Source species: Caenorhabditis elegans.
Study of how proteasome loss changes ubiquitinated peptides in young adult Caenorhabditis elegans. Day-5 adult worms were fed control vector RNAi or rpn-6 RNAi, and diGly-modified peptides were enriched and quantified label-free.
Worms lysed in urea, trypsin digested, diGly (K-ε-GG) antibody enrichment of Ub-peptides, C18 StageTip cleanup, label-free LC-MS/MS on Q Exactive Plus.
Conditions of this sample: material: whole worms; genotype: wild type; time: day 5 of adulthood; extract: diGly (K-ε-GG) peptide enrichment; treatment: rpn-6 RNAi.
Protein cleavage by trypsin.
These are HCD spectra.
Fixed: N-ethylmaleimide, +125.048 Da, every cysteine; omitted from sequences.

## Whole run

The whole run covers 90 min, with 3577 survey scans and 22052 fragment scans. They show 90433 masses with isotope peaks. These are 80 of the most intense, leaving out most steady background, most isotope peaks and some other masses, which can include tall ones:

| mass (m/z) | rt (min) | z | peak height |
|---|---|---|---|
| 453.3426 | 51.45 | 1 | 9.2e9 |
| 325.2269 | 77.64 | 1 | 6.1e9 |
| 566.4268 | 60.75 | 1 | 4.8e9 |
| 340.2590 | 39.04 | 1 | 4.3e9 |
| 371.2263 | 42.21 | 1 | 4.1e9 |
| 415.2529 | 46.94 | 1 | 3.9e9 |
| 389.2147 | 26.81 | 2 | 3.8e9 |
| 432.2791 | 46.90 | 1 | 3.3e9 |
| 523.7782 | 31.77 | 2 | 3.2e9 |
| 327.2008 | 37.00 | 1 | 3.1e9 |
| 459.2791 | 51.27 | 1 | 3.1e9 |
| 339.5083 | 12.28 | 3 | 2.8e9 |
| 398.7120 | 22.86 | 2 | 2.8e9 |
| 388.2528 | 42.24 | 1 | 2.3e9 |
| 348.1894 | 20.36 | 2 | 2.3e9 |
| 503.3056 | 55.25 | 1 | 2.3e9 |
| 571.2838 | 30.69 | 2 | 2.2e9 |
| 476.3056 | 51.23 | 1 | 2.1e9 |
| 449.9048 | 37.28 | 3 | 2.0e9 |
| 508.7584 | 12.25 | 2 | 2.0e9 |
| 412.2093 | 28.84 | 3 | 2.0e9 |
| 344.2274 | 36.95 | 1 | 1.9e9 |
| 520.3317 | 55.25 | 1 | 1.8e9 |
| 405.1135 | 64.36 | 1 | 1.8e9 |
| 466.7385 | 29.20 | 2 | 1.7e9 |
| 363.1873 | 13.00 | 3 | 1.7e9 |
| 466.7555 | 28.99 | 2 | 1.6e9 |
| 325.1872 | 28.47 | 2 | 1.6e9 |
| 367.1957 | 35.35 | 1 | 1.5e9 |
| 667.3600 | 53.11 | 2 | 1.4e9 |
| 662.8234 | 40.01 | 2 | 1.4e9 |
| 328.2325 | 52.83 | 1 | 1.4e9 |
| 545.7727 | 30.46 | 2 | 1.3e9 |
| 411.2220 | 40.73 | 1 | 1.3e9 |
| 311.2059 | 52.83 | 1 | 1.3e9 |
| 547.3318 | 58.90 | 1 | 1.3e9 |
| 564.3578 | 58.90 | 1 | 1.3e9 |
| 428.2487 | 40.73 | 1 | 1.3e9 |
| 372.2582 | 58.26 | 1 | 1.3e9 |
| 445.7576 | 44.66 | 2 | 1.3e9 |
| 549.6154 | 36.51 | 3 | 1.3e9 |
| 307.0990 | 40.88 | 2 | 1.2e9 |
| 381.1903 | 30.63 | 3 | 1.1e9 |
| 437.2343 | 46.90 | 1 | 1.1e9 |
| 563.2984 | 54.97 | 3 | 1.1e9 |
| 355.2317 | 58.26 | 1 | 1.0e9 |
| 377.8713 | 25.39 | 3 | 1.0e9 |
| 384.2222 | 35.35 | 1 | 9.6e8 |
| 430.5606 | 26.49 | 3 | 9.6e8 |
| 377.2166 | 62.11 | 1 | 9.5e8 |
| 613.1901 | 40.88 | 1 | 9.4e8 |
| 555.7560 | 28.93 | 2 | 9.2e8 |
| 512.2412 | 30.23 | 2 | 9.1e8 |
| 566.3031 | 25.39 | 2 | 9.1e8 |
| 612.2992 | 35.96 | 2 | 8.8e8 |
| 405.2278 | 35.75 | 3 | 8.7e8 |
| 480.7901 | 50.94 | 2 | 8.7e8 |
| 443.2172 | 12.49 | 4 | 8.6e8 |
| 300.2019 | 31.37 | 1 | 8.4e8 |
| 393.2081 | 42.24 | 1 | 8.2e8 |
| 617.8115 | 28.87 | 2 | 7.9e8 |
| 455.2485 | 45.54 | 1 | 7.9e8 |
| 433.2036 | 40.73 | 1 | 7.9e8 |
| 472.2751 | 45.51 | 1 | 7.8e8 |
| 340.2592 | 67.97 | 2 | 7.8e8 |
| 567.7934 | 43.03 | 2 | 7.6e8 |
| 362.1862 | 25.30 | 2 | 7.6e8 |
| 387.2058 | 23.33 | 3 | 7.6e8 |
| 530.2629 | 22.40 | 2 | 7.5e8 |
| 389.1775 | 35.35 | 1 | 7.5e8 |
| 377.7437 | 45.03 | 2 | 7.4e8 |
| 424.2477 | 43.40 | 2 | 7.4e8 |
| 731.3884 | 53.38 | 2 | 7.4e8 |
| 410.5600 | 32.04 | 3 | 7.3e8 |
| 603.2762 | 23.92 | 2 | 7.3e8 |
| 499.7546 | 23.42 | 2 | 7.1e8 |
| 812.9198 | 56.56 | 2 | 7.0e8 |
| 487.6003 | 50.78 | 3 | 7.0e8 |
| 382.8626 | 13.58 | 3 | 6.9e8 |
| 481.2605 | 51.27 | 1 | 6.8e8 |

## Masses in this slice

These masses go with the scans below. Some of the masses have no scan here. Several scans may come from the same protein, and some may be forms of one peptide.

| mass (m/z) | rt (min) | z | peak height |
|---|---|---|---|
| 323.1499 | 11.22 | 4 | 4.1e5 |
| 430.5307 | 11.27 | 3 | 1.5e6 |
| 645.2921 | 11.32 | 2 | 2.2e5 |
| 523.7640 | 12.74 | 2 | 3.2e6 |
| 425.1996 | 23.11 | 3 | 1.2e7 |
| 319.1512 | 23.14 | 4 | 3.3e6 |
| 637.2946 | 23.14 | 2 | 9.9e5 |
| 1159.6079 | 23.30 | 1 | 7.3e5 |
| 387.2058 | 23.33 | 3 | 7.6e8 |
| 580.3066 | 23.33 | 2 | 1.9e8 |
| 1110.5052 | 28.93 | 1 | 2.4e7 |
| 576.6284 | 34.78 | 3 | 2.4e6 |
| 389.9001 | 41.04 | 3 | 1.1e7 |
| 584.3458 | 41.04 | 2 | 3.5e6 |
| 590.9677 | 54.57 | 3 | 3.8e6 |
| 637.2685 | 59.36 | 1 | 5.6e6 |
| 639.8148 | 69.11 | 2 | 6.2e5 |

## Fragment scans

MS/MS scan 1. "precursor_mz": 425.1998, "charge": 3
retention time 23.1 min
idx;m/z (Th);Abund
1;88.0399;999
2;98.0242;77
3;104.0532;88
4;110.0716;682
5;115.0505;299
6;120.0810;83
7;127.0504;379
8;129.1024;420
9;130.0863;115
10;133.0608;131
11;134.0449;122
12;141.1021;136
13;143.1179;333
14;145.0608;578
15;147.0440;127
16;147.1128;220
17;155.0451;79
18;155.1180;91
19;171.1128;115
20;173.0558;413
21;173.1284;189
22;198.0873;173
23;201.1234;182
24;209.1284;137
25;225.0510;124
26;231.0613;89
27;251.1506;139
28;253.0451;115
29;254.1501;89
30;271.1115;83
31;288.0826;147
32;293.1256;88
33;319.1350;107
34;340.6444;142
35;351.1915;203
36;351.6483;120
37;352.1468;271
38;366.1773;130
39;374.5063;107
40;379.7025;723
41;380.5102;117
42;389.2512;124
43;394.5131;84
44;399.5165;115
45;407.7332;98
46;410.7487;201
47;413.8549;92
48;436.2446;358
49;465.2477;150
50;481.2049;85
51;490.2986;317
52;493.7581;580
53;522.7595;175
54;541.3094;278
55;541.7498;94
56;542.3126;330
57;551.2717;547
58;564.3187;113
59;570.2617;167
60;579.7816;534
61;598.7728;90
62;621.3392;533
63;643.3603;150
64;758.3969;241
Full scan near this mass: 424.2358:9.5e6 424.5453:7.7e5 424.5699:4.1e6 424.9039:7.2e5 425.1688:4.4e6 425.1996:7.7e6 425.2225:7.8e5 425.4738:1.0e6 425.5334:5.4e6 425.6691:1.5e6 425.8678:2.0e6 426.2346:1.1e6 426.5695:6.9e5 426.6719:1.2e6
Likeliest peptide: DGDDLHMTK(gg)K
Assignment confidence: 0.99
Peak labels:
- 88.0399: a(1)
- 379.7025: y(5) 2+
- 110.0716: imm(H)
- 493.7581: y(7) 2+
- 145.0608: a(2)
- 551.2717: y(8) 2+
- 579.7816: y(9) 2+
- 621.3392: y(4)
- 129.1024: y(1)-H2O
- 173.0558: b(2)
- 436.2446: y(6) 2+
- 490.2986: y(3)
- 758.3969: y(5)
- 147.1128: y(1)
- 288.0826: b(3)
- 251.1506: LH internal
- 366.1773: DLH internal
- 389.2512: y(2)
- 130.0863: y(1)-NH3
- 231.0613: DD internal
- 104.0532: imm(M)
- 481.2049: DDLH internal
- 155.0451: b(2)-H2O

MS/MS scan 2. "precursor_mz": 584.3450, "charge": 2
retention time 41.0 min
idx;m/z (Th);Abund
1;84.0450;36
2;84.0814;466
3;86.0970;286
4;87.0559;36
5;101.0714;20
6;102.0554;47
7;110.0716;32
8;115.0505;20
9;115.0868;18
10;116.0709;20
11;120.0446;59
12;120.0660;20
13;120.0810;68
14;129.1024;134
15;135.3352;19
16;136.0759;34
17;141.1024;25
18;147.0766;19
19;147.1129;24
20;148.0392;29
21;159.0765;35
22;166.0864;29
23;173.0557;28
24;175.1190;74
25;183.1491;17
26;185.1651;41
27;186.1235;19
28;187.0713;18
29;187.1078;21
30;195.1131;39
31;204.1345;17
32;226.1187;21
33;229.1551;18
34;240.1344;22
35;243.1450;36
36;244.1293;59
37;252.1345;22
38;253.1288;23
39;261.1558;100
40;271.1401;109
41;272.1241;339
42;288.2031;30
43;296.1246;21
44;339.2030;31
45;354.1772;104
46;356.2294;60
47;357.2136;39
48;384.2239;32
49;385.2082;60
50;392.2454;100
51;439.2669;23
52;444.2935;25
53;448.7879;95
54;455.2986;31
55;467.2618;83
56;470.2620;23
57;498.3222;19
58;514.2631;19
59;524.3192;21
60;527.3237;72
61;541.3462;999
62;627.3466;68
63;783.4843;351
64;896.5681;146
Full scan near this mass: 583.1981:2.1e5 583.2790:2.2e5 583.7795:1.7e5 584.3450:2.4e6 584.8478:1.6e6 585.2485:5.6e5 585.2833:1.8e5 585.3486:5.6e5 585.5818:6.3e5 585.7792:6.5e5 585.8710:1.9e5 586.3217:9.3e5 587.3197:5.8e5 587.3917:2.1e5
Likeliest peptide: GDVIK(gg)PGVIR
Assignment confidence: 0.99
Peak labels:
- 541.3462: y(5)
- 783.4843: y(6)
- 272.1241: b(3)
- 86.0970: imm(L/I)
- 896.5681: y(7)
- 392.2454: y(6) 2+
- 448.7879: y(7) 2+
- 175.1190: y(1)
- 627.3466: b(5)
- 356.2294: IK(gg) internal
- 385.2082: b(4)
- 244.1293: a(3)
- 357.2136: a(4)
- 455.2986: VIK(gg) internal
- 288.2031: y(2)
- 173.0557: b(2)
- 444.2935: y(4)
- 524.3192: y(5)-NH3
- 498.3222: y(8) 2+

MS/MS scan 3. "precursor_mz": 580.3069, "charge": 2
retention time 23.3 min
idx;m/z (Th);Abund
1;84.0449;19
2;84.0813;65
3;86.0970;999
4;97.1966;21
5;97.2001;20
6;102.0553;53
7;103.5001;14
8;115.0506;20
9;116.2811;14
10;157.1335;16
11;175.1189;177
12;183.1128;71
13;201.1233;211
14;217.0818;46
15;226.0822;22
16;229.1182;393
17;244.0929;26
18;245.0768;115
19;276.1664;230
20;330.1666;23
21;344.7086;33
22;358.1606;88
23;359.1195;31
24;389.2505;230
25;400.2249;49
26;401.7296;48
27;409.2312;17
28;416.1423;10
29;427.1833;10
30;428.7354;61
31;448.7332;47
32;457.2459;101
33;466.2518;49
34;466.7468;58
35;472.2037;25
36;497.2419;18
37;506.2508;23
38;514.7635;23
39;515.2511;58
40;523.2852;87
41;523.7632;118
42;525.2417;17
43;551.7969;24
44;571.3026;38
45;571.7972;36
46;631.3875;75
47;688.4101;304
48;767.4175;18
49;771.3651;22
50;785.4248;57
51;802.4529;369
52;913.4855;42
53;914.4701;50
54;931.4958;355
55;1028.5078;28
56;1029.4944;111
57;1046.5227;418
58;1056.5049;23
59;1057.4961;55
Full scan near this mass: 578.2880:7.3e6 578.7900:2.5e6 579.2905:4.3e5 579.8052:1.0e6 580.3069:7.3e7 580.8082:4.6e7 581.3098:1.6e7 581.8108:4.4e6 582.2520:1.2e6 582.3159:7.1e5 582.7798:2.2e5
Likeliest peptide: IDENGK(gg)ITR
Assignment confidence: 0.99
Peak labels:
- 86.0970: imm(L/I)
- 1046.5227: y(8)
- 229.1182: b(2)
- 802.4529: y(6)
- 931.4958: y(7)
- 688.4101: y(5)
- 389.2505: y(3)
- 276.1664: y(2)
- 201.1233: a(2)
- 175.1189: y(1)
- 523.7632: y(8) 2+
- 245.0768: DE internal
- 1029.4944: y(8)-NH3
- 457.2459: y(7)-H2O 2+
- 358.1606: b(3)
- 631.3875: y(4)
- 515.2511: y(8)-NH3 2+
- 785.4248: y(6)-NH3
- 102.0553: imm(E)
- 914.4701: y(7)-NH3
- 466.2518: y(7) 2+
- 401.7296: y(6) 2+
- 217.0818: DE-CO internal
- 913.4855: y(7)-H2O
- 571.3026: precursor-H2O 2+
- 571.7972: precursor-NH3 2+
- 344.7086: y(5) 2+
- 359.1195: DEN internal
- 1028.5078: y(8)-H2O
- 244.0929: EN internal
- 472.2037: b(4)
- 514.7635: y(8)-H2O 2+
- 330.1666: a(3)
- 771.3651: b(6)
- 226.0822: EN-H2O internal
- 84.0449: imm(E-H2O)
- 416.1423: DENG internal

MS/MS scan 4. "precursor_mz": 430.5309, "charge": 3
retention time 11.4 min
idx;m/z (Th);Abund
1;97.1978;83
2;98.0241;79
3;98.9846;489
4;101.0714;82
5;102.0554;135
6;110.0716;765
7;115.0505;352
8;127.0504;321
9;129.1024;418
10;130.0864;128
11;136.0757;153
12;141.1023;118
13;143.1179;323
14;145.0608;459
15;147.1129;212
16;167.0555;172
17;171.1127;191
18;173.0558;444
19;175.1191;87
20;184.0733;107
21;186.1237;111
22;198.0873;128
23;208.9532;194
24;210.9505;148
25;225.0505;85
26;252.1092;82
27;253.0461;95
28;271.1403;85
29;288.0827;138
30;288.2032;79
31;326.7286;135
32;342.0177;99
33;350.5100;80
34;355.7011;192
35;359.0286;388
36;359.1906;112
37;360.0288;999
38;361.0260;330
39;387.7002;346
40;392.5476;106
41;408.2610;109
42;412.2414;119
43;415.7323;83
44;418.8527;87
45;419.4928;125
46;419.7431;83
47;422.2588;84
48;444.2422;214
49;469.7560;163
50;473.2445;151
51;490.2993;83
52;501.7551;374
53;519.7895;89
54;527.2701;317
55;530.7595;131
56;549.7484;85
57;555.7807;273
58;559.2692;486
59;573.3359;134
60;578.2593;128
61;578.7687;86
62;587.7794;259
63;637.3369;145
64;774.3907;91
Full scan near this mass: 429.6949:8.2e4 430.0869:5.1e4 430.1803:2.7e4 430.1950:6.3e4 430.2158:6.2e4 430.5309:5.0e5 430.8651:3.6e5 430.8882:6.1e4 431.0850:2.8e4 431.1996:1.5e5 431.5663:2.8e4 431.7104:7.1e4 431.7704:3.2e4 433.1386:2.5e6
Relative to scan 1, the neutral mass is about 15.99 Da heavier. The peaks in common include scan 1's b(2), b(3), y(1) and y(3). Shifted by that mass, divided by the ion's charge: that scan's y(4) to 637.3369, y(5) to 774.3907, y(5) 2+ to 387.7002, y(6) 2+ to 444.2422, y(7) 2+ to 501.7551.
Likeliest peptide: DGDDLHM(ox)TK(gg)K
Assignment confidence: 0.99
Peak labels:
- 110.0716: imm(H)
- 559.2692: y(8) 2+
- 145.0608: a(2)
- 173.0558: b(2)
- 129.1024: y(1)-H2O
- 501.7551: y(7) 2+
- 387.7002: y(5) 2+
- 527.2701: y(8)-CH4SO 2+
- 555.7807: y(9)-CH4SO 2+
- 587.7794: y(9) 2+
- 444.2422: y(6) 2+
- 147.1129: y(1)
- 355.7011: y(5)-CH4SO 2+
- 469.7560: y(7)-CH4SO 2+
- 637.3369: y(4)
- 288.0827: b(3)
- 573.3359: y(4)-CH4SO
- 130.0864: y(1)-NH3
- 412.2414: y(6)-CH4SO 2+
- 774.3907: y(5)
- 578.7687: y(9)-H2O 2+
- 490.2993: y(3)

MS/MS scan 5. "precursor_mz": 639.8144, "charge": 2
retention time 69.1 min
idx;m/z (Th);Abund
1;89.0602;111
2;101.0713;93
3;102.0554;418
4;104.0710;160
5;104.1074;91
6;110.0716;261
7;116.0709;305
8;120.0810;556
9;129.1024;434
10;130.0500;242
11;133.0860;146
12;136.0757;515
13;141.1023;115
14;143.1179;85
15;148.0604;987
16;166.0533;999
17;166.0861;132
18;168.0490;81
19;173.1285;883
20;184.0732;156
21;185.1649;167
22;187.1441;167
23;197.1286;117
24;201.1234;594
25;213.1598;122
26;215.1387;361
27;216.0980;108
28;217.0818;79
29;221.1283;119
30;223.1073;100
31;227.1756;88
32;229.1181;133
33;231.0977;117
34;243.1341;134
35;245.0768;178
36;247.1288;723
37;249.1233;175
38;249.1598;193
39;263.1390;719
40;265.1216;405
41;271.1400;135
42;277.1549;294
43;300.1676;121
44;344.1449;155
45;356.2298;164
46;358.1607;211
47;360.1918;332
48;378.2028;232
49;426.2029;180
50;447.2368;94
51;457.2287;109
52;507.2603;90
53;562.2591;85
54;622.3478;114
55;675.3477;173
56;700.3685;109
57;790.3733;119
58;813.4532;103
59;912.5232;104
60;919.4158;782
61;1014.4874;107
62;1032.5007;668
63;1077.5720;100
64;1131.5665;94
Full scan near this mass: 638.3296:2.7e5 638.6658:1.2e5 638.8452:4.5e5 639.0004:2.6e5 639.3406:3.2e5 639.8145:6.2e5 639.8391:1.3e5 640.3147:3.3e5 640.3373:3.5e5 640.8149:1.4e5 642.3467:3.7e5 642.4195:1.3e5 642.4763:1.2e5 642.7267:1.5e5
Likeliest peptide: GK(gg)FDIDELVE
Assignment confidence: 0.99
Peak labels:
- 148.0604: y(1)
- 919.4158: b(7)
- 247.1288: y(2)
- 1032.5007: b(8)
- 120.0810: imm(F)
- 102.0554: imm(E)
- 130.0500: y(1)-H2O
- 358.1607: IDE internal
- 675.3477: b(5)
- 344.1449: DID internal
- 229.1181: y(2)-H2O
- 300.1676: b(2)
- 790.3733: b(6)
- 457.2287: DELV internal
- 1014.4874: b(8)-H2O
- 447.2368: b(3)
- 1131.5665: b(9)
- 562.2591: b(4)

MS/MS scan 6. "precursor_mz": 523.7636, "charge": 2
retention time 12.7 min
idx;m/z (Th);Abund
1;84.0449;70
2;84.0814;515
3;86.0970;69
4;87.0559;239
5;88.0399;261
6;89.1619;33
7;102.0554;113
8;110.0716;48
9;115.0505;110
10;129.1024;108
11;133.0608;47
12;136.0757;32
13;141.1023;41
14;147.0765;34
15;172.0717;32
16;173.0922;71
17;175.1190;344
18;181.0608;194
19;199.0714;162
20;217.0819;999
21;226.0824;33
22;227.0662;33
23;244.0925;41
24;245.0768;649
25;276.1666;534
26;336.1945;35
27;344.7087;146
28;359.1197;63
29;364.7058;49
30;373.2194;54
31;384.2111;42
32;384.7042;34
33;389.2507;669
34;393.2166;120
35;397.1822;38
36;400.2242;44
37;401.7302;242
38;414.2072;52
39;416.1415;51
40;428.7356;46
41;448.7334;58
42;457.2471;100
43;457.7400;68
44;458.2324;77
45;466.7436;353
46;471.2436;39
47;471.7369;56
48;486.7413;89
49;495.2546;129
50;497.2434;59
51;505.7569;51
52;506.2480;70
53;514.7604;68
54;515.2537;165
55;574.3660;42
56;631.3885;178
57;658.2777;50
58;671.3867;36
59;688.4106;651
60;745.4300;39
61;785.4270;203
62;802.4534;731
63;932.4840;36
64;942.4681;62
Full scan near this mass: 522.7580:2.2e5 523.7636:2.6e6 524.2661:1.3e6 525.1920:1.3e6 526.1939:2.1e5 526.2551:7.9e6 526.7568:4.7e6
Against scan 3, the neutral mass is about 113.09 Da lighter. Recurring here: scan 3's y(1), y(2), y(3), y(4), y(5), y(5) 2+, y(6) and y(6) 2+. Shifted by that mass: scan 3's b(3) to 245.0768 (b(2) here), b(4) to 359.1197 (b(3) here), b(6) to 658.2777 (b(5) here).
Likeliest peptide: DENGK(gg)ITR
Assignment confidence: 0.99
Peak labels:
- 217.0819: a(2)
- 802.4534: y(6)
- 389.2507: y(3)
- 688.4106: y(5)
- 245.0768: b(2)
- 276.1666: y(2)
- 175.1190: y(1)
- 88.0399: a(1)
- 401.7302: y(6) 2+
- 87.0559: imm(N)
- 785.4270: y(6)-NH3
- 631.3885: y(4)
- 515.2537: precursor-NH3 2+
- 344.7087: y(5) 2+
- 393.2166: y(6)-NH3 2+
- 102.0554: imm(E)
- 457.2471: y(7)-H2O 2+
- 84.0449: imm(E-H2O)
- 86.0970: imm(L/I)
- 457.7400: y(7)-NH3 2+
- 514.7604: precursor-H2O 2+
- 359.1197: b(3)
- 414.2072: NGK(gg) internal
- 416.1415: b(4)
- 658.2777: b(5)
- 244.0925: EN internal
- 671.3867: y(5)-NH3
- 336.1945: y(5)-NH3 2+
- 226.0824: EN-H2O internal
- 227.0662: b(2)-H2O
- 172.0717: NG internal

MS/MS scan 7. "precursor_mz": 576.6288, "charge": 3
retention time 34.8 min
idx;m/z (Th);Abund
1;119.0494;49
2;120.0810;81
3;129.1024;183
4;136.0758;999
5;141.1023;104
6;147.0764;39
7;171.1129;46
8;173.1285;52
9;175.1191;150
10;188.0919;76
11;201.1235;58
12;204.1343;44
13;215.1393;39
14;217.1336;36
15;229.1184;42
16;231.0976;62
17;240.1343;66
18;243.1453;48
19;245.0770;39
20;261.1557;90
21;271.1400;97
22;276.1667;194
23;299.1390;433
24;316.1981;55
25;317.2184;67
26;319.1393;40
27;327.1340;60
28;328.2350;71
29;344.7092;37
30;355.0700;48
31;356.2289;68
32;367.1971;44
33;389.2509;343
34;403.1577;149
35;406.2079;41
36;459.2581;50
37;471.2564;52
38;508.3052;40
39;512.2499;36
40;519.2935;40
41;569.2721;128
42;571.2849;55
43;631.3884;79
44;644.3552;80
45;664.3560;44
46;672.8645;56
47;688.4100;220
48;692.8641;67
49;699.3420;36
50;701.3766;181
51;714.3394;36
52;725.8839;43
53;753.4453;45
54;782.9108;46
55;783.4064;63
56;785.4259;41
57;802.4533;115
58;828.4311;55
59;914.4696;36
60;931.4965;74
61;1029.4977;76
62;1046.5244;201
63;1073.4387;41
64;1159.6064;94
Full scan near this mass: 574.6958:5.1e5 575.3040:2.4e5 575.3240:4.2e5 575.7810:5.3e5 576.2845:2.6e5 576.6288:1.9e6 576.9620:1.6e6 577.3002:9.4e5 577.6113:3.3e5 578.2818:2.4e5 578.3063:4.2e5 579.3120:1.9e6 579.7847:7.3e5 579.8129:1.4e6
Compared with scan 3, the neutral mass is about 568.27 Da heavier. Recurring here: that scan's y(2), y(3), y(4), y(5), y(5) 2+, y(6), y(7) and y(8).
Likeliest peptide: YYK(gg)IDENGK(gg)ITR
Assignment confidence: 0.90
Peak labels:
- 136.0758: imm(Y)
- 299.1390: a(2)
- 389.2509: y(3)
- 688.4100: y(5)
- 1046.5244: y(8)
- 276.1667: y(2)
- 701.3766: y(10) 2+
- 175.1191: y(1)
- 569.2721: b(3)
- 802.4533: y(6)
- 1159.6064: y(9)
- 631.3884: y(4)
- 1029.4977: y(8)-NH3
- 931.4965: y(7)
- 328.2350: K(gg)I-CO internal
- 356.2289: K(gg)I internal
- 692.8641: y(10)-NH3 2+
- 783.4064: y(11) 2+ isotope
- 327.1340: b(2)
- 201.1235: ID-CO internal
- 316.1981: y(4) 2+
- 471.2564: K(gg)ID internal
- 782.9108: y(11) 2+
- 229.1184: ID internal
- 406.2079: YK(gg) internal
- 785.4259: y(6)-NH3
- 519.2935: YK(gg)I internal
- 245.0770: DE internal
- 215.1393: IT internal
- 344.7092: y(5) 2+
- 914.4696: y(7)-NH3

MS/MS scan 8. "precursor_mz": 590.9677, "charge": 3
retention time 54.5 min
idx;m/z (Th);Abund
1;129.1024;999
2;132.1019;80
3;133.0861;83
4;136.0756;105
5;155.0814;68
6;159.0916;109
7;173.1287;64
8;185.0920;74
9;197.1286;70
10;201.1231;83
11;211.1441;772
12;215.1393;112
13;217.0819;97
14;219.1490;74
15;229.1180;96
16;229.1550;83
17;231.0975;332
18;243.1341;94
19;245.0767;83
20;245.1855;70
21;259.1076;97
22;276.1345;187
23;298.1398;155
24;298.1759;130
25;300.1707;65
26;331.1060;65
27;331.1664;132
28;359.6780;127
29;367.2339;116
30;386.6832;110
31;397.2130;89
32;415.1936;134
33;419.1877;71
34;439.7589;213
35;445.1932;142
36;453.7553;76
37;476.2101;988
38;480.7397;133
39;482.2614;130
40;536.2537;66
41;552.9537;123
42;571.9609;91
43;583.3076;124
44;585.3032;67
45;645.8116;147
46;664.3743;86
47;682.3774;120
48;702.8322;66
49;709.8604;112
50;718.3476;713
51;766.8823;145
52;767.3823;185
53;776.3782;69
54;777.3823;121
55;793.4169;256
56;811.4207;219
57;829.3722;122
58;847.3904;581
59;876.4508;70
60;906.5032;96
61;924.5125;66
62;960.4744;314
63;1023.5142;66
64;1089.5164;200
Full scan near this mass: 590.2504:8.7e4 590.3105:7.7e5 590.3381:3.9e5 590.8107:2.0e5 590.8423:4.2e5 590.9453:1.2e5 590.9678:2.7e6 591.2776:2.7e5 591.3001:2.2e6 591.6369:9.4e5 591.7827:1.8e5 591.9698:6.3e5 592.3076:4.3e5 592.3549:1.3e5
Likeliest peptide: none found

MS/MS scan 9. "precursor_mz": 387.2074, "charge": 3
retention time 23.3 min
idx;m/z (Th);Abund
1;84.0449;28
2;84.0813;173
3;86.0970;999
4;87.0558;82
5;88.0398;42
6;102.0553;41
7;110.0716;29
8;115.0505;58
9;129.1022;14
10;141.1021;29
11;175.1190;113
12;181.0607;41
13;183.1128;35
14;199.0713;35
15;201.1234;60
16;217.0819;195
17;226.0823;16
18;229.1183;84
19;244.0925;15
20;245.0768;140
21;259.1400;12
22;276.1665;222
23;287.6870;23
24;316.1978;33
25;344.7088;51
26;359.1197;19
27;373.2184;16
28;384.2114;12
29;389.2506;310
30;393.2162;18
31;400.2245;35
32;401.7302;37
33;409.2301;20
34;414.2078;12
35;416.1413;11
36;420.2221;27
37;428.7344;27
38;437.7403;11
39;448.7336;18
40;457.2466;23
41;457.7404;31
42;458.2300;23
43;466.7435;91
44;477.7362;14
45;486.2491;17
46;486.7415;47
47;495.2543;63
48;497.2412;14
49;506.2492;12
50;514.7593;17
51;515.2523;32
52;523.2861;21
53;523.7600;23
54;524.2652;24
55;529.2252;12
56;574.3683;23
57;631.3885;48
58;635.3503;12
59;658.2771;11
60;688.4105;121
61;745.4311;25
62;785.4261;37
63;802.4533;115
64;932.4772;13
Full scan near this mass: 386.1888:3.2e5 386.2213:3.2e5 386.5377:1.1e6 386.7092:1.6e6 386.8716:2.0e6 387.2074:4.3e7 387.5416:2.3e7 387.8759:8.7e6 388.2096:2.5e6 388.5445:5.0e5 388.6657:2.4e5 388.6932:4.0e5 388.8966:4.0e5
The same neutral mass as scan 3, in a different charge state and at about the same time. Shared peaks include scan 3's y(2), y(3), y(4), y(5), y(5) 2+, y(6), y(6) 2+ and y(8) 2+.
Likeliest peptide: IDENGK(gg)ITR
Assignment confidence: 0.99
Peak labels:
- 86.0970: imm(L/I)
- 389.2506: y(3)
- 276.1665: y(2)
- 217.0819: DE-CO internal
- 245.0768: DE internal
- 688.4105: y(5)
- 802.4533: y(6)
- 175.1190: y(1)
- 229.1183: b(2)
- 87.0558: imm(N)
- 201.1234: a(2)
- 344.7088: y(5) 2+
- 631.3885: y(4)
- 88.0398: imm(D)
- 102.0553: imm(E)
- 785.4261: y(6)-NH3
- 401.7302: y(6) 2+
- 316.1978: y(4) 2+
- 515.2523: y(8)-NH3 2+
- 457.7404: y(7)-NH3 2+
- 84.0449: imm(E-H2O)
- 524.2652: y(8) 2+ isotope
- 523.7600: y(8) 2+
- 457.2466: y(7)-H2O 2+
- 359.1197: DEN internal
- 393.2162: y(6)-NH3 2+
- 514.7593: y(8)-H2O 2+
- 226.0823: EN-H2O internal
- 244.0925: EN internal
- 414.2078: NGK(gg) internal
- 259.1400: y(2)-NH3
- 529.2252: b(5)
- 416.1413: DENG internal

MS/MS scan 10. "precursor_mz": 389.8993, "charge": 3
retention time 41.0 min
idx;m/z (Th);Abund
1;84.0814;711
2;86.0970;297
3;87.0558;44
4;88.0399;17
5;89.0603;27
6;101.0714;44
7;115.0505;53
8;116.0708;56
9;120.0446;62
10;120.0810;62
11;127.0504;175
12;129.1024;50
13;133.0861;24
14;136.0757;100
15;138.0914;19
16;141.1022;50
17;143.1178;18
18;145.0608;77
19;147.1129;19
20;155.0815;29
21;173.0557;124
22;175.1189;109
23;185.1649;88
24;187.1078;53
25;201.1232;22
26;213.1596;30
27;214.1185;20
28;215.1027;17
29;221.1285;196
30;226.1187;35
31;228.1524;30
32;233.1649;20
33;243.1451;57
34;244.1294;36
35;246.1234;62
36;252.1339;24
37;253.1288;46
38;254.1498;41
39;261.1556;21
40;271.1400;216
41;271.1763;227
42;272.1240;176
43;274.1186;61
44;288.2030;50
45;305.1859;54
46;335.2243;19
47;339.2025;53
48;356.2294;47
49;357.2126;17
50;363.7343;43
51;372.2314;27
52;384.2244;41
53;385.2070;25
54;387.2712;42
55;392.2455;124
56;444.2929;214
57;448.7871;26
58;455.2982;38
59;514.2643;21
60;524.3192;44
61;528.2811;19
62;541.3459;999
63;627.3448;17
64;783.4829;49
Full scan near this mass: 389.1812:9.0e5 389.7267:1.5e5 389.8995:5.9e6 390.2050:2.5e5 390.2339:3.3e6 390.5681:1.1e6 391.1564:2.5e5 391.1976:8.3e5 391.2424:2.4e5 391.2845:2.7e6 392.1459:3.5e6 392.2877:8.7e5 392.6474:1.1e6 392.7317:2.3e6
Same neutral mass as scan 2, at another charge and at about the same time. Recurring here: scan 2's b(5), y(1), y(2), y(4), y(5), y(6), y(6) 2+ and y(7) 2+.
Likeliest peptide: GDVIK(gg)PGVIR
Assignment confidence: 0.99
Peak labels:
- 541.3459: y(5)
- 86.0970: imm(L/I)
- 271.1763: y(5) 2+
- 444.2929: y(4)
- 272.1240: b(3)
- 173.0557: b(2)
- 392.2455: y(6) 2+
- 175.1189: y(1)
- 185.1649: VI-CO internal
- 145.0608: a(2)
- 187.1078: DV-CO internal
- 288.2030: y(2)
- 783.4829: y(6)
- 356.2294: IK(gg) internal
- 524.3192: y(5)-NH3
- 387.2712: y(3)
- 254.1498: PGV internal
- 384.2244: precursor-NH3 3+
- 455.2982: VIK(gg) internal
- 244.1294: a(3)
- 213.1596: VI internal
- 155.0815: PG internal
- 448.7871: y(7) 2+
- 385.2070: b(4)
- 627.3448: b(5)
- 88.0399: imm(D)
- 357.2126: a(4)
- 215.1027: DV internal

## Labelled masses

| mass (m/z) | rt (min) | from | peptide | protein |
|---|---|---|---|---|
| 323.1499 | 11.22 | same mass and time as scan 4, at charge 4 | DGDDLHM(ox)TK(gg)K | dnj-19 |
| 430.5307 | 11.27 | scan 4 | DGDDLHM(ox)TK(gg)K | dnj-19 |
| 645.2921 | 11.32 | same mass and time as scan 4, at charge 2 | DGDDLHM(ox)TK(gg)K | dnj-19 |
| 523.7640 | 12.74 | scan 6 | DENGK(gg)ITR | rps-27A |
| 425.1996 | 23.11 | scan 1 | DGDDLHMTK(gg)K | dnj-19 |
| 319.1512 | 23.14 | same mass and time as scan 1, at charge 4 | DGDDLHMTK(gg)K | dnj-19 |
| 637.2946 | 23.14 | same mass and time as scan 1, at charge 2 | DGDDLHMTK(gg)K | dnj-19 |
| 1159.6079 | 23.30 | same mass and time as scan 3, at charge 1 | IDENGK(gg)ITR | rps-27A |
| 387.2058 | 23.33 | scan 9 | IDENGK(gg)ITR | rps-27A |
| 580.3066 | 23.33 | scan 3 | IDENGK(gg)ITR | rps-27A |
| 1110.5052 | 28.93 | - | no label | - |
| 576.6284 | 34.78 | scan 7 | YYK(gg)IDENGK(gg)ITR | rps-27A |
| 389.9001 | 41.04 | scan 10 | GDVIK(gg)PGVIR | dnj-19 |
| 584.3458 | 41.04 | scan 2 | GDVIK(gg)PGVIR | dnj-19 |
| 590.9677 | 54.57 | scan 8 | no label | - |
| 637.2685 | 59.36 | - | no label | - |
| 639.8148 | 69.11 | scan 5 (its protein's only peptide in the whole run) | GK(gg)FDIDELVE | chc-1 (rests on one peptide) |

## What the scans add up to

- Scans 1, 2, 4 and 10: 2 peptides of DNaJ domain (Prokaryotic heat shock protein) (dnj-19, O16303). These scans cover residues 290-299 and 328-337 of its 439 residues.
- Scans 3, 6, 7 and 9: 3 peptides of Ubiquitin-like protein 1-ribosomal protein eS31 fusion protein (rps-27A, P37165). These scans cover residues 99-110 of its 163 residues.